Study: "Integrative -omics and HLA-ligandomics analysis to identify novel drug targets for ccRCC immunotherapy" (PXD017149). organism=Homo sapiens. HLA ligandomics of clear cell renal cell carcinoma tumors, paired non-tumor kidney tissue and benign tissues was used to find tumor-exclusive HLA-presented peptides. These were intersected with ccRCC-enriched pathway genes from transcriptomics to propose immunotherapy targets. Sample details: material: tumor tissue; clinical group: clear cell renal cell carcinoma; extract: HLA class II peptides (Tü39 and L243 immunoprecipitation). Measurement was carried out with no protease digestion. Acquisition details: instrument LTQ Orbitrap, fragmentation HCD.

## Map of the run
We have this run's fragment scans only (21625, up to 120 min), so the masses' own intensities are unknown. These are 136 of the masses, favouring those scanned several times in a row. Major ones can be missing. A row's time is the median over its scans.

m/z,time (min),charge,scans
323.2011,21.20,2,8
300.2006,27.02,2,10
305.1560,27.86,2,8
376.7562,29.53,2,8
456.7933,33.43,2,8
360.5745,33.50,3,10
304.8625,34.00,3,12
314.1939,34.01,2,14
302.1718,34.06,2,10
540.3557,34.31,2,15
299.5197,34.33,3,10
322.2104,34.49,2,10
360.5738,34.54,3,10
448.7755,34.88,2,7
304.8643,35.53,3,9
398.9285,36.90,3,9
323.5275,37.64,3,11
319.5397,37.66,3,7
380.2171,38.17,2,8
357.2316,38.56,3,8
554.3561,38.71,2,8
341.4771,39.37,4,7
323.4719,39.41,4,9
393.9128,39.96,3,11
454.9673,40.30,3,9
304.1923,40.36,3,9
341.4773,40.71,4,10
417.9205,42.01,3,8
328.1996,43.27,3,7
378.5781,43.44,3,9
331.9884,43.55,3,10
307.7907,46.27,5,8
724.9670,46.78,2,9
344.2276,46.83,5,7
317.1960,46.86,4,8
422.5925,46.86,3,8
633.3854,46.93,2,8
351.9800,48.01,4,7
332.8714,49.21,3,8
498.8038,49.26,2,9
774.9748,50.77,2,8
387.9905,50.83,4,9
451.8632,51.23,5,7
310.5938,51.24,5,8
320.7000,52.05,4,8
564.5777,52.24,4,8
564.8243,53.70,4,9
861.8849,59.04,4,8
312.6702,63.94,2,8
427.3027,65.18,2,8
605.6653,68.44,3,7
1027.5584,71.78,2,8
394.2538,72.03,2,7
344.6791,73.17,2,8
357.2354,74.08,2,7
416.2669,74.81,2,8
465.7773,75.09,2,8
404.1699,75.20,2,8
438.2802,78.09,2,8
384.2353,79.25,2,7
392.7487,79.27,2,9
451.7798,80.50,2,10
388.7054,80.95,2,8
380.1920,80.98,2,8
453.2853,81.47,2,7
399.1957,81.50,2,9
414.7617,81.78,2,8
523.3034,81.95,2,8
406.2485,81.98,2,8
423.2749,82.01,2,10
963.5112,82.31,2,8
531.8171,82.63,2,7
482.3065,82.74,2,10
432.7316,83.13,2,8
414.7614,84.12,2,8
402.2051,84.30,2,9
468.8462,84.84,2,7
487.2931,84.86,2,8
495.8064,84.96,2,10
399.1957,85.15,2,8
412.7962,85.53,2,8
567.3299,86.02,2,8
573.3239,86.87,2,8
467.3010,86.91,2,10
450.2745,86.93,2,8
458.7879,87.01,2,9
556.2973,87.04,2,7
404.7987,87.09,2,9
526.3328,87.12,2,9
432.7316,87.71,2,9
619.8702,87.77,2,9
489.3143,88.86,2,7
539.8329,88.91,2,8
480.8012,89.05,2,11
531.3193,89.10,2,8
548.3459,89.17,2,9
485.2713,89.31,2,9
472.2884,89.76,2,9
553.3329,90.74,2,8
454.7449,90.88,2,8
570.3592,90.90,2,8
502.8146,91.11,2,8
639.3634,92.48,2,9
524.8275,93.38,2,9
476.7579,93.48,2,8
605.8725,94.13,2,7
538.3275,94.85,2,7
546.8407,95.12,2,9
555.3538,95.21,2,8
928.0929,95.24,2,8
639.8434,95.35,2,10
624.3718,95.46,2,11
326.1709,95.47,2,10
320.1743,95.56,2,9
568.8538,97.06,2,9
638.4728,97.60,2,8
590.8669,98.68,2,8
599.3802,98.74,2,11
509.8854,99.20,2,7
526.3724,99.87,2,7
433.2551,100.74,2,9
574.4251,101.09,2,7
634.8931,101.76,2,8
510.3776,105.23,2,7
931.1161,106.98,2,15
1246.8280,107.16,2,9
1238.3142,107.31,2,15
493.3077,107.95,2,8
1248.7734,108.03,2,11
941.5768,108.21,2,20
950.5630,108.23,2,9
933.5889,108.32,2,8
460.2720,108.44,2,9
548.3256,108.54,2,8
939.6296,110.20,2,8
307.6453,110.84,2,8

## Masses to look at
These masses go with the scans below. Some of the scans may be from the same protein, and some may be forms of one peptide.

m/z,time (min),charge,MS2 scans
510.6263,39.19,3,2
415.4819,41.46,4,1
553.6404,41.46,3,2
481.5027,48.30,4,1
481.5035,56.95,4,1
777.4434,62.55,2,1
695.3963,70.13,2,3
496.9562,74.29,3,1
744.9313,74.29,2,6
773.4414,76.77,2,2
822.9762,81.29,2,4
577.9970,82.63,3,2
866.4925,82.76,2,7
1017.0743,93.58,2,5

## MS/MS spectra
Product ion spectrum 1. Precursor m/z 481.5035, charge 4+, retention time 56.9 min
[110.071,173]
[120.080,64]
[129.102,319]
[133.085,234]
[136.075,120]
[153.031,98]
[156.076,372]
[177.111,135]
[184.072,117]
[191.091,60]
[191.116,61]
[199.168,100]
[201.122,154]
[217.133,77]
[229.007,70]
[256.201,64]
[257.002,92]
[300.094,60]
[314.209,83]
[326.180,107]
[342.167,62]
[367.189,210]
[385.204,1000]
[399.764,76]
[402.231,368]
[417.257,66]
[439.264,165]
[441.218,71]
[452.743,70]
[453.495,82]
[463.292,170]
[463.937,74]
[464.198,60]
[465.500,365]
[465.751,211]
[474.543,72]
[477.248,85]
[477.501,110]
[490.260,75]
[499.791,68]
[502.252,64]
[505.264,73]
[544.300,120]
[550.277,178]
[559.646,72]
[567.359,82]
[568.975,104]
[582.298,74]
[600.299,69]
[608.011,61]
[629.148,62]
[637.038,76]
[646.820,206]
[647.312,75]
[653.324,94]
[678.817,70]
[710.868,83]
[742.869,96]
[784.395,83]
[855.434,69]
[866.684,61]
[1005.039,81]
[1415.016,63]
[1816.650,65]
Assignments: 110.071 (Imm-H); 120.080 (Imm-F); 136.075 (Imm-Y); 156.076 (y1); 326.180 (y3); 367.189 (b6^2); 439.264 (y4); 452.743 (y15^4); 465.500 (prec-CH4SO^4); 465.751 (prec-CH4SO^4+i); 477.248 (prec-NH3^4); 477.501 (prec-NH3^4+i); 505.264 (b8^2); 567.359 (y5); 678.817 (b11^2); 742.869 (b12^2)
Rank 1: DSARFRYLM(ox)AEKLGIH (fairly high)

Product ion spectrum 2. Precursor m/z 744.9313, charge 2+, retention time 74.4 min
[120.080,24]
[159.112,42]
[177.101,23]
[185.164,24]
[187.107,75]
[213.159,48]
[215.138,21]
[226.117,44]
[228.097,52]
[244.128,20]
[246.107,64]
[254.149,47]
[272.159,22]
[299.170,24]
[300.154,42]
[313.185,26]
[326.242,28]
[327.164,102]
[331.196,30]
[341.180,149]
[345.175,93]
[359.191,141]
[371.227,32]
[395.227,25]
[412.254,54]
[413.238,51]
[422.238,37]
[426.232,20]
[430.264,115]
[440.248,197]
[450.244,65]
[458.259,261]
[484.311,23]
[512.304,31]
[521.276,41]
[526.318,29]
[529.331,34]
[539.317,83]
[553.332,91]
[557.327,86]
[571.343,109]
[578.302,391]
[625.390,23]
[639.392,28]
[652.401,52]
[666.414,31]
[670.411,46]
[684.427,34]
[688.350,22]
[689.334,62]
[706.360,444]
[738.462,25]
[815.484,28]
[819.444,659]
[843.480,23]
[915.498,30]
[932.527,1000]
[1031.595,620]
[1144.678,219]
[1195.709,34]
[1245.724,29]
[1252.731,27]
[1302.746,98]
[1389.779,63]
Assignments: 120.080 (Imm-F); 159.112 (a2); 185.164 (internal-LV-CO); 187.107 (b2); 213.159 (internal-LV); 215.138 (internal-TL); 226.117 (b3-H2O); 228.097 (internal-SGT-H2O); 244.128 (b3); 246.107 (internal-SGT); 254.149 (internal-GTL-H2O); 272.159 (internal-GTL); 299.170 (internal-LQG); 326.242 (internal-LVL); 327.164 (b4-H2O); 345.175 (b4); 359.191 (internal-SGTL); 371.227 (internal-GTLV); 412.254 (internal-LLQG); 430.264 (a5); 440.248 (b5-H2O); 450.244 (y4); 458.259 (b5); 521.276 (y5); 529.331 (a6); 539.317 (b6-H2O); 557.327 (b6); 578.302 (y6); 652.401 (b7-H2O); 670.411 (b7); 689.334 (y7-NH3); 706.360 (y7); 819.444 (y8); 915.498 (y9-NH3); 932.527 (y9); 1031.595 (y10); 1144.678 (y11); 1195.709 (b12); 1245.724 (y12); 1252.731 (b13); 1302.746 (y13); 1389.779 (y14)
Rank 1: VSGTLVLLQGARGFA (high)

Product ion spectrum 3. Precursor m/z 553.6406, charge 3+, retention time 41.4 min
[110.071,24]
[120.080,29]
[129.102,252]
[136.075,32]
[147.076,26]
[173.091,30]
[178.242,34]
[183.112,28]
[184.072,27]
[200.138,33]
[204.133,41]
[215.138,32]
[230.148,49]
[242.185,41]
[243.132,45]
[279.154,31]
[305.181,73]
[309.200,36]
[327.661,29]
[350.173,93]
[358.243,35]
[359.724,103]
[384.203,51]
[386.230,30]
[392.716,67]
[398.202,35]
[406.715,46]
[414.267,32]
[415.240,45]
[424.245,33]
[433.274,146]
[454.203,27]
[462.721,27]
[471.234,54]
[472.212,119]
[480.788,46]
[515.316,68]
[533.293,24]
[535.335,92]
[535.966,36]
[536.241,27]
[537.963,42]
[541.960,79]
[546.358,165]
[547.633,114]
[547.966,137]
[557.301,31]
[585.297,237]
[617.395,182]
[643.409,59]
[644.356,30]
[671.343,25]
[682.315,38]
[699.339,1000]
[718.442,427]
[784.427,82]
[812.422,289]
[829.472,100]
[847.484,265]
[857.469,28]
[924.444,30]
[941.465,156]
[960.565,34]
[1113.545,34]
Assignments: 173.091 (internal-TA); 204.133 (y2); 215.138 (internal-IE-CO); 230.148 (internal-KT); 242.185 (internal-IK); 243.132 (internal-IE); 305.181 (y3); 309.200 (y6^2); 350.173 (b6^2); 358.243 (internal-KTK); 359.724 (y7^2); 398.202 (b7-NH3^2); 406.715 (b7^2); 414.267 (internal-TAIK); 415.240 (y8-H2O^2); 424.245 (y8^2); 433.274 (y4); 454.203 (b4-H2O); 462.721 (b8-NH3^2); 471.234 (b8^2); 472.212 (b4); 480.788 (y9^2); 546.358 (y5); 547.633 (prec-H2O^3); 547.966 (prec-NH3^3); 557.301 (a5); 585.297 (b5); 617.395 (y6); 671.343 (a6); 682.315 (b6-NH3); 699.339 (b6); 718.442 (y7); 784.427 (a7); 812.422 (b7); 829.472 (y8-H2O); 847.484 (y8); 924.444 (b8-NH3); 941.465 (b8); 960.565 (y9); 1113.545 (b10)
Rank 1: ERDALNIETAIKTKG (high)

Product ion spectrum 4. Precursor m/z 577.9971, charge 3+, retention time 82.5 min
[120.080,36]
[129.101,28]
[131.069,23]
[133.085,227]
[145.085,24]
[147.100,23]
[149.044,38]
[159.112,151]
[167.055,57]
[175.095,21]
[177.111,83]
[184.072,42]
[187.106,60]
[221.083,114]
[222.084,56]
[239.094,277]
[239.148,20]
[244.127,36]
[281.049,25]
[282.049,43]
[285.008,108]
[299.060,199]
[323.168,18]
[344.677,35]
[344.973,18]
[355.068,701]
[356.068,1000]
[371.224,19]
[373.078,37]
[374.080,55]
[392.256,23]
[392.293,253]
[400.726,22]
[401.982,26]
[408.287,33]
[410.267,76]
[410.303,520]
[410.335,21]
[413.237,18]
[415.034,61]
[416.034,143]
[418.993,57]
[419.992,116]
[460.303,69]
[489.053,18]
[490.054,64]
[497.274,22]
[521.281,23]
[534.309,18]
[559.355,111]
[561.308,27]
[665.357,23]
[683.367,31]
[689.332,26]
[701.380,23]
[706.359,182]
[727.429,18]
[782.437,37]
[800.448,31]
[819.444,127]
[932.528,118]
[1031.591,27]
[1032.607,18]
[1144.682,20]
Compared with scan 2, this peptide measures about 243.12 Da heavier. Shared peaks include scan 2's y5, y7, y8, y9, y10 and y11. Moved by the same mass: scan 2's b5 to 701.380 (b8 here), b6 to 800.448 (b9 here).
Assignments: 120.080 (Imm-F); 159.112 (a2); 187.106 (b2); 244.127 (b3); 521.281 (y5); 683.367 (b8-H2O); 689.332 (y7-NH3); 701.380 (b8); 706.359 (y7); 782.437 (b9-H2O); 800.448 (b9); 819.444 (y8); 932.528 (y9); 1031.591 (y10); 1032.607 (y10+i); 1144.682 (y11)
Rank 1: SVGVSGTLVLLQGARGFA (fairly high)

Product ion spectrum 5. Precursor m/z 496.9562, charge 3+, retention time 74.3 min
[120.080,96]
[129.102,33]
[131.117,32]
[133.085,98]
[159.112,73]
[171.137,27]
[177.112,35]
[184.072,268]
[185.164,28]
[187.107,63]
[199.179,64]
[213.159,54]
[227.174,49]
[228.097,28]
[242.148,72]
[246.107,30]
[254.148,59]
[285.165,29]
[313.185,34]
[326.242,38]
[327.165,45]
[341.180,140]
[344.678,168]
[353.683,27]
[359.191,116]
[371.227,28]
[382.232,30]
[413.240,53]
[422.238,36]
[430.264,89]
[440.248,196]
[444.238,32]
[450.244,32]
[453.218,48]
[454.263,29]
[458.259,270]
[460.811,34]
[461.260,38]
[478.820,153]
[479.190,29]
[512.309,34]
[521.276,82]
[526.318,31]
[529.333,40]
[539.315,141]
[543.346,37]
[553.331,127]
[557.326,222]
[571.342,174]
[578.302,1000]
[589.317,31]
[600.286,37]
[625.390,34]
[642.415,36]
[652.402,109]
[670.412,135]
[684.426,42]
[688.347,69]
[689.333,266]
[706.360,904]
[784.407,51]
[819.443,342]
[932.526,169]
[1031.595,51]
Same neutral mass as scan 2, in a different charge state and at about the same time. Shared peaks include that scan's b7, y4, y5, y6, y7, y8, y9 and y10.
Assignments: 120.080 (Imm-F); 159.112 (a2); 185.164 (internal-LV-CO); 187.107 (b2); 199.179 (internal-LL-CO); 213.159 (internal-LV); 227.174 (internal-LL); 228.097 (internal-SGT-H2O); 242.148 (internal-LQ); 246.107 (internal-SGT); 285.165 (internal-GAR); 326.242 (internal-LVL); 327.165 (b4-H2O); 353.683 (y7^2); 359.191 (internal-SGTL); 371.227 (internal-GTLV); 430.264 (a5); 440.248 (b5-H2O); 450.244 (y4); 458.259 (b5); 521.276 (y5); 529.333 (a6); 539.315 (b6-H2O); 557.326 (b6); 578.302 (y6); 642.415 (a7); 652.402 (b7-H2O); 670.412 (b7); 689.333 (y7-NH3); 706.360 (y7); 819.443 (y8); 932.526 (y9); 1031.595 (y10)
Rank 1: VSGTLVLLQGARGFA (high)

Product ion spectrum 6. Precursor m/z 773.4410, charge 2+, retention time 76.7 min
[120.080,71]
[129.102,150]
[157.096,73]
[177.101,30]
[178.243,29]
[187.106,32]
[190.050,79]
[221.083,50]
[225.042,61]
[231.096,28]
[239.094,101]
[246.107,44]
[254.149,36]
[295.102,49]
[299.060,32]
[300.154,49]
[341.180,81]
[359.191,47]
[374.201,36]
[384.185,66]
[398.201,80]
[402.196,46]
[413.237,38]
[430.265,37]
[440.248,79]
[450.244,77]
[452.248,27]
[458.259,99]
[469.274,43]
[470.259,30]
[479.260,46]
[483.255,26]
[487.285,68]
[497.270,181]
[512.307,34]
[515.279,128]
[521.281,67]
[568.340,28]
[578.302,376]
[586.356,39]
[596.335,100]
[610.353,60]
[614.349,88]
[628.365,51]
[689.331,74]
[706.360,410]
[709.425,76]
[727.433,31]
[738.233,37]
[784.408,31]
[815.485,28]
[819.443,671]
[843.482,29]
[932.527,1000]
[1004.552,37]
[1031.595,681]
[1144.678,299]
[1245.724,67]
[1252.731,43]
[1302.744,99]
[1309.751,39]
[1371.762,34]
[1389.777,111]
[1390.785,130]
Compared with scan 2, the neutral mass is about 57.02 Da heavier. Recurring here: that scan's y7, y8, y9, y10, y11, y12, y13 and y14. Shifted by that mass: scan 2's b4 to 402.196 (b5 here), b5 to 515.279 (b6 here), b6 to 614.349 (b7 here), b7 to 727.433 (b8 here), b12 to 1252.731 (b13 here).
Assignments: 120.080 (Imm-F); 129.102 (a2); 157.096 (b2); 187.106 (internal-VS); 246.107 (internal-SGT); 359.191 (internal-SGTL); 374.201 (a5); 384.185 (b5-H2O); 402.196 (b5); 450.244 (y4); 458.259 (y9-NH3^2); 487.285 (a6); 497.270 (b6-H2O); 515.279 (b6); 521.281 (y5); 578.302 (y6); 586.356 (a7); 596.335 (b7-H2O); 614.349 (b7); 689.331 (y7-NH3); 706.360 (y7); 709.425 (b8-H2O); 727.433 (b8); 819.443 (y8); 932.527 (y9); 1031.595 (y10); 1144.678 (y11); 1245.724 (y12); 1252.731 (b13); 1302.744 (y13); 1309.751 (b14); 1371.762 (y14-H2O); 1389.777 (y14); 1390.785 (y14+i)
Rank 1: GVSGTLVLLQGARGFA (high)

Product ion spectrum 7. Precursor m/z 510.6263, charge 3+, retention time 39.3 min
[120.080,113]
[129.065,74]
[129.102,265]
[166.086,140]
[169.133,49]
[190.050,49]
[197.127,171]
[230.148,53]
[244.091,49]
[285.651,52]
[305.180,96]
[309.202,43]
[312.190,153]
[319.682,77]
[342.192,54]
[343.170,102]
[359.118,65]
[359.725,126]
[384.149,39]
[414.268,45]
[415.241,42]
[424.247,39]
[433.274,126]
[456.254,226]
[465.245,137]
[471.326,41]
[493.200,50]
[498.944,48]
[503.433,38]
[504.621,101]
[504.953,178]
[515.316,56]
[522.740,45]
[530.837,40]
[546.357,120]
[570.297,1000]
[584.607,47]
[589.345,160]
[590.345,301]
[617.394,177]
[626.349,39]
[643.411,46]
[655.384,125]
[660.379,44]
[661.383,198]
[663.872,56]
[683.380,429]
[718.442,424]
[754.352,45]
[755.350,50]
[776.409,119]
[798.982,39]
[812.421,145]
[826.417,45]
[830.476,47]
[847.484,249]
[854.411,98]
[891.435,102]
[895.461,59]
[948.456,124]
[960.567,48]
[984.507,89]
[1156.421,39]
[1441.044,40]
Relative to scan 3, this peptide measures about 129.04 Da lighter. Recurring here: that scan's y5, y6, y6^2, y7, y7^2, y8, y8^2 and y9. Moved by the same mass, divided by the ion's charge: that scan's b4 to 343.170 (b3 here), b5 to 456.254 (b4 here), b6 to 570.297 (b5 here), b6^2 to 285.651 (b5^2 here), b7 to 683.380 (b6 here).
Assignments: 230.148 (internal-KT); 285.651 (b5^2); 305.180 (y3); 309.202 (y6^2); 342.192 (b6^2); 343.170 (b3); 359.725 (y7^2); 414.268 (internal-TAIK); 415.241 (y8-H2O^2); 424.247 (y8^2); 433.274 (y4); 456.254 (b4); 471.326 (internal-IKTK); 504.621 (prec-H2O^3); 504.953 (prec-NH3^3); 546.357 (y5); 570.297 (b5); 617.394 (y6); 655.384 (a6); 663.872 (b12^2); 683.380 (b6); 718.442 (y7); 812.421 (b7); 847.484 (y8); 895.461 (b8-H2O); 960.567 (y9); 984.507 (b9)
Rank 1: RDALNIETAIKTKG (high)

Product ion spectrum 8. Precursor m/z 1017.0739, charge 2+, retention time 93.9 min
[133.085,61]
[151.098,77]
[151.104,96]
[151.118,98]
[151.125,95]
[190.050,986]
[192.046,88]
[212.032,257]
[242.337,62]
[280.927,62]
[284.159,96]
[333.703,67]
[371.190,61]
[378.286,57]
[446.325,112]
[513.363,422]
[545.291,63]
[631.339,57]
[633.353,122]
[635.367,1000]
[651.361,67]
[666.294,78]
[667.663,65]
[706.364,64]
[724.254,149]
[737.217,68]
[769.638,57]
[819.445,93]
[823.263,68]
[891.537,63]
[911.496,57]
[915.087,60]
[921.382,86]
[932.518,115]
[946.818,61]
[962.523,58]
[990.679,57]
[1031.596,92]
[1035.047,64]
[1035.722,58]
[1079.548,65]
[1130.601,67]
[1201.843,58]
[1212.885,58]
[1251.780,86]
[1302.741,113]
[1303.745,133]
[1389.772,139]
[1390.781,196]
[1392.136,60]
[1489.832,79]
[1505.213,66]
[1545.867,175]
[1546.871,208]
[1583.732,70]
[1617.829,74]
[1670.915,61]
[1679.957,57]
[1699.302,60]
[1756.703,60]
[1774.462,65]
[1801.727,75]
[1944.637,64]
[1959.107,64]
Compared with scan 4, this peptide measures about 301.16 Da heavier. Shared peaks include scan 4's y7, y8, y9 and y10. Moved by the same mass: scan 4's b3 to 545.291 (b6 here).
Assignments: 284.159 (b3-H2O); 371.190 (b4-H2O); 545.291 (b6); 706.364 (y7); 819.445 (y8); 932.518 (y9); 1031.596 (y10); 1302.741 (y13); 1303.745 (y13+i); 1389.772 (y14); 1390.781 (y14+i); 1545.867 (y16); 1546.871 (y16+i)
Rank 1: STLSVGVSGTLVLLQGARGFA (fairly high)

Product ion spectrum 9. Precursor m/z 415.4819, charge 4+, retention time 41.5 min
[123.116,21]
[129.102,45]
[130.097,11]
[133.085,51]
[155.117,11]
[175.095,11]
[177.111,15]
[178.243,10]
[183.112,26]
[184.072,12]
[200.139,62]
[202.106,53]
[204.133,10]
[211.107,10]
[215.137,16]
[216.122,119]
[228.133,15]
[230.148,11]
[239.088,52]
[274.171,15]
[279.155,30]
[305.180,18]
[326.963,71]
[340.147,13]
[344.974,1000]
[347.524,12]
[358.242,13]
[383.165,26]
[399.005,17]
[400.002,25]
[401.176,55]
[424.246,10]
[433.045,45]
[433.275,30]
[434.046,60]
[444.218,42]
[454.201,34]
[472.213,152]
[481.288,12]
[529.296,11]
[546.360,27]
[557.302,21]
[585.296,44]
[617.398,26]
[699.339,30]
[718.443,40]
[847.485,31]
Same neutral mass as scan 3, at another charge and at about the same time. Shared peaks include that scan's y2, y3, y4, y5, y6, y7, y8 and y8^2.
Assignments: 204.133 (y2); 305.180 (y3); 358.242 (internal-KTK); 383.165 (b3-H2O); 401.176 (b3); 424.246 (y8^2); 433.275 (y4); 444.218 (a4); 454.201 (b4-H2O); 472.213 (b4); 529.296 (y10-NH3^2); 546.360 (y5); 557.302 (a5); 585.296 (b5); 617.398 (y6); 699.339 (b6); 718.443 (y7); 847.485 (y8)
Rank 1: ERDALNIETAIKTKG (high)

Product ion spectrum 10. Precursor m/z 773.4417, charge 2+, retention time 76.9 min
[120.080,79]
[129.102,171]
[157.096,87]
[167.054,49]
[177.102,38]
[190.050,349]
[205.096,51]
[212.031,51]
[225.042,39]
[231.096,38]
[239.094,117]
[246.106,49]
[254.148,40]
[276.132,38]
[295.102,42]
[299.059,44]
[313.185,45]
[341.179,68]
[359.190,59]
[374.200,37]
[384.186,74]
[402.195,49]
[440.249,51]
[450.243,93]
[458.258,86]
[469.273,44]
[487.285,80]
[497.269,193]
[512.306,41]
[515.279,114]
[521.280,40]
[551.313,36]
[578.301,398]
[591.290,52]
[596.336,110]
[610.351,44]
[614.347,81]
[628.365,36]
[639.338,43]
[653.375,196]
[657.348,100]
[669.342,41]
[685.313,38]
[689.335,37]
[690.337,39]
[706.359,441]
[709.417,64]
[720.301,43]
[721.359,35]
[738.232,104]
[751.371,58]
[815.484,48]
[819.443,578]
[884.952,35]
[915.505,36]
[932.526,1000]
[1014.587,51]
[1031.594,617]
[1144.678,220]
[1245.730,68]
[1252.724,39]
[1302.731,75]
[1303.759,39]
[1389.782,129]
The same precursor as scan 6 and at about the same time. Shared peaks include that scan's y6, y7, y8, y9, y10, y11, y12 and y14.
Assignments: 120.080 (Imm-F); 129.102 (a2); 157.096 (b2); 177.102 (internal-GF-CO); 205.096 (internal-GF); 246.106 (internal-SGT); 276.132 (y3-H2O); 359.190 (internal-SGTL); 374.200 (a5); 384.186 (b5-H2O); 402.195 (b5); 450.243 (y4); 458.258 (y9-NH3^2); 487.285 (a6); 497.269 (b6-H2O); 515.279 (b6); 521.280 (y5); 578.301 (y6); 596.336 (b7-H2O); 614.347 (b7); 689.335 (y7-NH3); 706.359 (y7); 709.417 (b8-H2O); 819.443 (y8); 915.505 (y9-NH3); 932.526 (y9); 1031.594 (y10); 1144.678 (y11); 1245.730 (y12); 1252.724 (b13); 1389.782 (y14)
Rank 1: GVSGTLVLLQGARGFA (high)

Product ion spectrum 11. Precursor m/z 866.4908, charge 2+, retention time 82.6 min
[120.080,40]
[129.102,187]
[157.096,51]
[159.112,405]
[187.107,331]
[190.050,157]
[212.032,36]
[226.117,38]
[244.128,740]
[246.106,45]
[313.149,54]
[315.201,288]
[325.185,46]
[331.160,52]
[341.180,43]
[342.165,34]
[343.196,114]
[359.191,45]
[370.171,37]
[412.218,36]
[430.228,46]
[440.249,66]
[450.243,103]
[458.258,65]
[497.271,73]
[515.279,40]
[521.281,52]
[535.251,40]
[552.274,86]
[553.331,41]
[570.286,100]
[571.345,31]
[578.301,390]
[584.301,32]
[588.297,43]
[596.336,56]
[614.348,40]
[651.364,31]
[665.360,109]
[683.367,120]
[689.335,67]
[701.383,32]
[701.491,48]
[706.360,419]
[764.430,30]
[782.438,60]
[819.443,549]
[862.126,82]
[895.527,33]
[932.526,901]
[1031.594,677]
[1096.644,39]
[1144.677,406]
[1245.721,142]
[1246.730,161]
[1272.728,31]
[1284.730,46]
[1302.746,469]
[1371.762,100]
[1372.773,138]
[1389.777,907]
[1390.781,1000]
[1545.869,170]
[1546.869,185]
Same neutral mass as scan 4, in a different charge state and at about the same time. Shared peaks include scan 4's b3, b8, y5, y7, y8, y9, y10 and y11.
Assignments: 120.080 (Imm-F); 129.102 (internal-VG-CO); 157.096 (internal-VG); 159.112 (a2); 187.107 (b2); 226.117 (b3-H2O); 244.128 (b3); 246.106 (internal-SGT); 315.201 (a4); 325.185 (b4-H2O); 343.196 (b4); 359.191 (internal-SGTL); 412.218 (b5-H2O); 430.228 (b5); 450.243 (y4); 458.258 (y9-NH3^2); 521.281 (y5); 570.286 (b7-H2O); 578.301 (y6); 588.297 (b7); 683.367 (b8-H2O); 689.335 (y7-NH3); 701.383 (b8); 706.360 (y7); 764.430 (y16-H2O^2); 782.438 (b9-H2O); 819.443 (y8); 895.527 (b10-H2O); 932.526 (y9); 1031.594 (y10); 1144.677 (y11); 1245.721 (y12); 1246.730 (y12+i); 1284.730 (y13-H2O); 1302.746 (y13); 1371.762 (y14-H2O); 1372.773 (y14-H2O+i); 1389.777 (y14); 1390.781 (y14+i); 1545.869 (y16); 1546.869 (y16+i)
Rank 1: SVGVSGTLVLLQGARGFA (high)

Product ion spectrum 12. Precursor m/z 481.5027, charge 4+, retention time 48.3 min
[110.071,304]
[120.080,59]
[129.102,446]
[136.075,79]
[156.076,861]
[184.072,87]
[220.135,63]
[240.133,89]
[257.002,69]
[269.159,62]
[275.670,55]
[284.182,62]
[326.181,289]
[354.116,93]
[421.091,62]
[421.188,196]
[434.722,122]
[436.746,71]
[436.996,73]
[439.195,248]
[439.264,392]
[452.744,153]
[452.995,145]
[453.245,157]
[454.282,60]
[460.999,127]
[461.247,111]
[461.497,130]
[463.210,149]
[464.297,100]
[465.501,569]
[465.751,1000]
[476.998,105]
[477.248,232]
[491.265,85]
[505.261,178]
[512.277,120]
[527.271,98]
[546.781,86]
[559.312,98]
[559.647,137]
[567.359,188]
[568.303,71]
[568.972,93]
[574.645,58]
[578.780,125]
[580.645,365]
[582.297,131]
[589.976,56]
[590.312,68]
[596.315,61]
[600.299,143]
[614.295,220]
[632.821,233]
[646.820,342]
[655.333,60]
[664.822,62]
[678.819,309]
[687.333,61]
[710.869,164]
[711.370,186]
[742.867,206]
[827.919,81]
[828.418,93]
The same precursor as scan 1, but 9 min earlier. Shared peaks include scan 1's b8^2, b11^2, b12^2, y1, y3, y4, y5 and y15^4.
Assignments: 110.071 (Imm-H); 120.080 (Imm-F); 136.075 (Imm-Y); 156.076 (y1); 220.135 (y4^2); 269.159 (y2); 275.670 (y5-NH3^2); 284.182 (y5^2); 326.181 (y3); 439.264 (y4); 452.744 (y15^4); 452.995 (y15^4+i); 453.245 (y15^4+2i); 465.501 (prec-CH4SO^4); 465.751 (prec-CH4SO^4+i); 476.998 (prec-H2O^4); 477.248 (prec-NH3^4); 505.261 (b8^2); 567.359 (y5); 578.780 (b9^2); 589.976 (b15^3); 590.312 (b15^3+i); 614.295 (b10^2); 678.819 (b11^2); 742.867 (b12^2); 827.919 (b14^2); 828.418 (b14^2+i)
Rank 1: DSARFRYLM(ox)AEKLGIH (high)

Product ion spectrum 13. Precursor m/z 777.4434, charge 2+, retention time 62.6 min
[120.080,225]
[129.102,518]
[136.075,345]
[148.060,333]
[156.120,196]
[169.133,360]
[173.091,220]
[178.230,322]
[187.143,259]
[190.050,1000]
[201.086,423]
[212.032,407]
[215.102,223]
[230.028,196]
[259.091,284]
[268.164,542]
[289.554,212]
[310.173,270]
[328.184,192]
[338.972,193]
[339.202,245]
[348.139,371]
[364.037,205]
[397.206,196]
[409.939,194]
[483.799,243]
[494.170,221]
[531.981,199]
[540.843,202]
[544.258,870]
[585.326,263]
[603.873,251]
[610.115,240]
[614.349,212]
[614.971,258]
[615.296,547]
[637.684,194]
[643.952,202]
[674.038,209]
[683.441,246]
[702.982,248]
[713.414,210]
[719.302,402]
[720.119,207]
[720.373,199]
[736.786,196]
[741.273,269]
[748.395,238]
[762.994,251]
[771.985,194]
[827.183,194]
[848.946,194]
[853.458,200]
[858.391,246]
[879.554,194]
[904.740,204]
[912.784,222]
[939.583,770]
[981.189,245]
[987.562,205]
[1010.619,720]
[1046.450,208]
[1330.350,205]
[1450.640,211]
Assignments: 148.060 (y1); 215.102 (b2); 259.091 (y2-H2O); 268.164 (internal-APV); 310.173 (b3-H2O); 328.184 (b3); 339.202 (internal-APVA); 348.139 (y3); 397.206 (internal-PVAE); 544.258 (y5); 585.326 (b5); 603.873 (b11^2); 615.296 (y6); 713.414 (b6); 939.583 (b8); 1010.619 (b9)
Rank 1: (ac)-ATLKEKLIAPVAEE (fairly high)

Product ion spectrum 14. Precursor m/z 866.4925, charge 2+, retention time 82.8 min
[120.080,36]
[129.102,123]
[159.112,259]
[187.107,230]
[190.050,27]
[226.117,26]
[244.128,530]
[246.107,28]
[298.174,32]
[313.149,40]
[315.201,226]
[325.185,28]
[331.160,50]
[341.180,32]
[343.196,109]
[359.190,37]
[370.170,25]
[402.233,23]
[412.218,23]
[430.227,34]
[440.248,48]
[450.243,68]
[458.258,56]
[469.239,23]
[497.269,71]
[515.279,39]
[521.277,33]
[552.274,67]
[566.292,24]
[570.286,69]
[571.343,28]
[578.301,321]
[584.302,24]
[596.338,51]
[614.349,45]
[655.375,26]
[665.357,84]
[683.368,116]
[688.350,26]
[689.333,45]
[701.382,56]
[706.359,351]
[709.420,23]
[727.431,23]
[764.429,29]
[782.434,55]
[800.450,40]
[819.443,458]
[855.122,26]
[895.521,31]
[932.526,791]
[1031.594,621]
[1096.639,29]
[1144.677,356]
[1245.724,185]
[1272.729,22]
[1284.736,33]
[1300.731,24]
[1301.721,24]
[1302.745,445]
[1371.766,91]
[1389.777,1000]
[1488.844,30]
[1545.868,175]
Same neutral mass as scan 4, at another charge and at about the same time. The peaks in common include that scan's b8, b9, y5, y7, y8, y9, y10 and y11.
Assignments: 120.080 (Imm-F); 159.112 (a2); 187.107 (b2); 226.117 (b3-H2O); 244.128 (b3); 246.107 (internal-SGT); 315.201 (a4); 325.185 (b4-H2O); 343.196 (b4); 359.190 (internal-SGTL); 402.233 (a5); 412.218 (b5-H2O); 430.227 (b5); 450.243 (y4); 458.258 (y9-NH3^2); 469.239 (b6-H2O); 521.277 (y5); 570.286 (b7-H2O); 578.301 (y6); 683.368 (b8-H2O); 689.333 (y7-NH3); 701.382 (b8); 706.359 (y7); 764.429 (y16-H2O^2); 782.434 (b9-H2O); 800.450 (b9); 819.443 (y8); 895.521 (b10-H2O); 932.526 (y9); 1031.594 (y10); 1144.677 (y11); 1245.724 (y12); 1284.736 (y13-H2O); 1302.745 (y13); 1371.766 (y14-H2O); 1389.777 (y14); 1488.844 (y15); 1545.868 (y16)
Rank 1: SVGVSGTLVLLQGARGFA (high)

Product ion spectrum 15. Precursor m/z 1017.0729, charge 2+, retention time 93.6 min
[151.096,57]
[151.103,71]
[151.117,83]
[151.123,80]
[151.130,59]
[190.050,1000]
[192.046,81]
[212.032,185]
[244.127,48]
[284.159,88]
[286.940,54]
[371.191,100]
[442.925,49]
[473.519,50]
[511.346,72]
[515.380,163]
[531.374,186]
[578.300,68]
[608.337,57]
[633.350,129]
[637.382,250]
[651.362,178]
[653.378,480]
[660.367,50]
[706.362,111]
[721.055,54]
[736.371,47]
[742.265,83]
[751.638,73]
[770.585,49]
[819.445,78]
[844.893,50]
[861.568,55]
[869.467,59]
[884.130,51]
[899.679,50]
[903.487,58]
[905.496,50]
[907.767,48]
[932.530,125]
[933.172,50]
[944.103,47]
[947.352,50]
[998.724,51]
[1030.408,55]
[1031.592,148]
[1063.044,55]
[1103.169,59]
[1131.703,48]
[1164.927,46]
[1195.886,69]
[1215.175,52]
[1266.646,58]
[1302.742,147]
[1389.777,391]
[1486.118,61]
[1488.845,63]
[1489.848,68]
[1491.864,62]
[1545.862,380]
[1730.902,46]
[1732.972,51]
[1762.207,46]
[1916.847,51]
The same precursor as scan 8 and at about the same time. Shared peaks include that scan's y7, y8, y9, y10, y13, y14 and y16.
Assignments: 244.127 (internal-SVG); 284.159 (b3-H2O); 371.191 (b4-H2O); 578.300 (y6); 706.362 (y7); 819.445 (y8); 932.530 (y9); 1031.592 (y10); 1302.742 (y13); 1389.777 (y14); 1488.845 (y15); 1489.848 (y15+i); 1545.862 (y16)
Rank 1: STLSVGVSGTLVLLQGARGFA (fairly high)

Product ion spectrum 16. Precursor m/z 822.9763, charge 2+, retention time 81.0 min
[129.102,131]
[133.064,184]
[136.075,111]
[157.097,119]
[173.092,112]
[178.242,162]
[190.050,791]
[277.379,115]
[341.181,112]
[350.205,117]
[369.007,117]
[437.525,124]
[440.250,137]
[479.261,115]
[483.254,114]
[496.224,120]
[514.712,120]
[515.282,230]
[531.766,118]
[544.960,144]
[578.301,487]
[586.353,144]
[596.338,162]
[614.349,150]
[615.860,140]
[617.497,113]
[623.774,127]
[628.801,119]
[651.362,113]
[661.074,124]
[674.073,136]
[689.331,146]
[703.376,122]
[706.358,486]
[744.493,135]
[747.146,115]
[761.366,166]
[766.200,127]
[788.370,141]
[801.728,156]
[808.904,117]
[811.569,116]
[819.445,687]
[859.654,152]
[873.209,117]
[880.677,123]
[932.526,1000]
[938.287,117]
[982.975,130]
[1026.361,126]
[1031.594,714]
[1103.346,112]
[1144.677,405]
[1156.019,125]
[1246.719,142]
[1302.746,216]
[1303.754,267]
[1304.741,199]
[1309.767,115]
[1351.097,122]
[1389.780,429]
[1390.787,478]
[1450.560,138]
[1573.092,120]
Compared with scan 11, this peptide measures about 87.03 Da lighter. Shared peaks include that scan's y6, y7, y8, y9, y10, y11, y13 and y14. Shifted by that mass: that scan's b3 to 157.097 (b2 here), b8 to 614.349 (b7 here).
Assignments: 129.102 (a2); 157.097 (b2); 483.254 (b6-H2O); 578.301 (y6); 586.353 (a7); 596.338 (b7-H2O); 614.349 (b7); 689.331 (y7-NH3); 706.358 (y7); 819.445 (y8); 932.526 (y9); 1031.594 (y10); 1144.677 (y11); 1302.746 (y13); 1303.754 (y13+i); 1304.741 (y13+2i); 1389.780 (y14); 1390.787 (y14+i)
Rank 1: VGVSGTLVLLQGARGFA (high)

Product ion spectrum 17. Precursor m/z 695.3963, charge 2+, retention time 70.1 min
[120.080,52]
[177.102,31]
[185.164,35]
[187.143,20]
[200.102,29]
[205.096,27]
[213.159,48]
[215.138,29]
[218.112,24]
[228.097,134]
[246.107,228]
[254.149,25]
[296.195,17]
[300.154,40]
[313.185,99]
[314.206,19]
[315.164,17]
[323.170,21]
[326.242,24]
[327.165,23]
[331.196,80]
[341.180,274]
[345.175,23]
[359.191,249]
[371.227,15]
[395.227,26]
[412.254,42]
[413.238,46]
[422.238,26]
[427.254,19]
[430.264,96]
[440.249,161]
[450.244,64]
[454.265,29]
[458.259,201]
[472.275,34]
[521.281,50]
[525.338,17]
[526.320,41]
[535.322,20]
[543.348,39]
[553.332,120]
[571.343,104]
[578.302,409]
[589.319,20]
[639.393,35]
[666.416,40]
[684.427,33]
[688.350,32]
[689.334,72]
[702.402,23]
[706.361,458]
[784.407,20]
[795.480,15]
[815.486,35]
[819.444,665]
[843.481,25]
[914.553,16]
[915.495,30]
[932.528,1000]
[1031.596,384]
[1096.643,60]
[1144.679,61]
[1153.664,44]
Relative to scan 5, this peptide measures about 99.07 Da lighter. Recurring here: that scan's y4, y5, y6, y7, y8, y9 and y10. Moved by the same mass: scan 5's b5 to 359.191 (b4 here), b6 to 458.259 (b5 here), b7 to 571.343 (b6 here).
Assignments: 120.080 (Imm-F); 177.102 (internal-GF-CO); 185.164 (internal-LV-CO); 187.143 (internal-TL-CO); 205.096 (internal-GF); 213.159 (internal-LV); 215.138 (internal-TL); 218.112 (a3); 228.097 (b3-H2O); 246.107 (b3); 296.195 (internal-TLV-H2O); 314.206 (internal-TLV); 326.242 (internal-LVL); 331.196 (a4); 341.180 (b4-H2O); 359.191 (b4); 371.227 (internal-GTLV); 412.254 (internal-LLQG); 430.264 (a5); 440.249 (b5-H2O); 450.244 (y4); 458.259 (b5); 521.281 (y5); 543.348 (a6); 553.332 (b6-H2O); 571.343 (b6); 578.302 (y6); 666.416 (b7-H2O); 684.427 (b7); 689.334 (y7-NH3); 706.361 (y7); 819.444 (y8); 915.495 (y9-NH3); 932.528 (y9); 1031.596 (y10); 1096.643 (b11); 1144.679 (y11); 1153.664 (b12)
Rank 1: SGTLVLLQGARGFA (high)

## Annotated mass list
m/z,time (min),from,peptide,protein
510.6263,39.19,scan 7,RDALNIETAIKTKG,ANXA2 (or a close relative)
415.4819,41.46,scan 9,ERDALNIETAIKTKG,ANXA2 (or a close relative)
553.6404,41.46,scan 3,ERDALNIETAIKTKG,ANXA2 (or a close relative)
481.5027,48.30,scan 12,DSARFRYLM(ox)AEKLGIH,LDHB
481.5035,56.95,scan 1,DSARFRYLM(ox)AEKLGIH,LDHB
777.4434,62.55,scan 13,(ac)-ATLKEKLIAPVAEE,LDHB
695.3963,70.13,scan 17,SGTLVLLQGARGFA,CD14
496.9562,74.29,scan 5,VSGTLVLLQGARGFA,CD14
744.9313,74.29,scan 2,VSGTLVLLQGARGFA,CD14
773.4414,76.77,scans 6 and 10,GVSGTLVLLQGARGFA,CD14
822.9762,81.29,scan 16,VGVSGTLVLLQGARGFA,CD14
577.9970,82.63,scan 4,SVGVSGTLVLLQGARGFA,CD14
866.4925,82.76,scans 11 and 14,SVGVSGTLVLLQGARGFA,CD14
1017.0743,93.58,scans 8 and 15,STLSVGVSGTLVLLQGARGFA,CD14

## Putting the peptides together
- Scans 1, 12 and 13: 2 peptides of L-lactate dehydrogenase B chain (LDHB, P07195). These scans cover residues 2-15 and 167-182 of its 334 residues.
- Scans 2, 4, 5, 6, 8, 10, 11, 14, 15, 16 and 17: 6 peptides of Monocyte differentiation antigen CD14 (CD14, P08571). These scans cover residues 355-375 of its 375 residues.
- Scans 3, 7 and 9: 2 peptides of Annexin A2 (ANXA2, P07355). These scans cover residues 36-50 of its 339 residues. Each could also come from a close relative.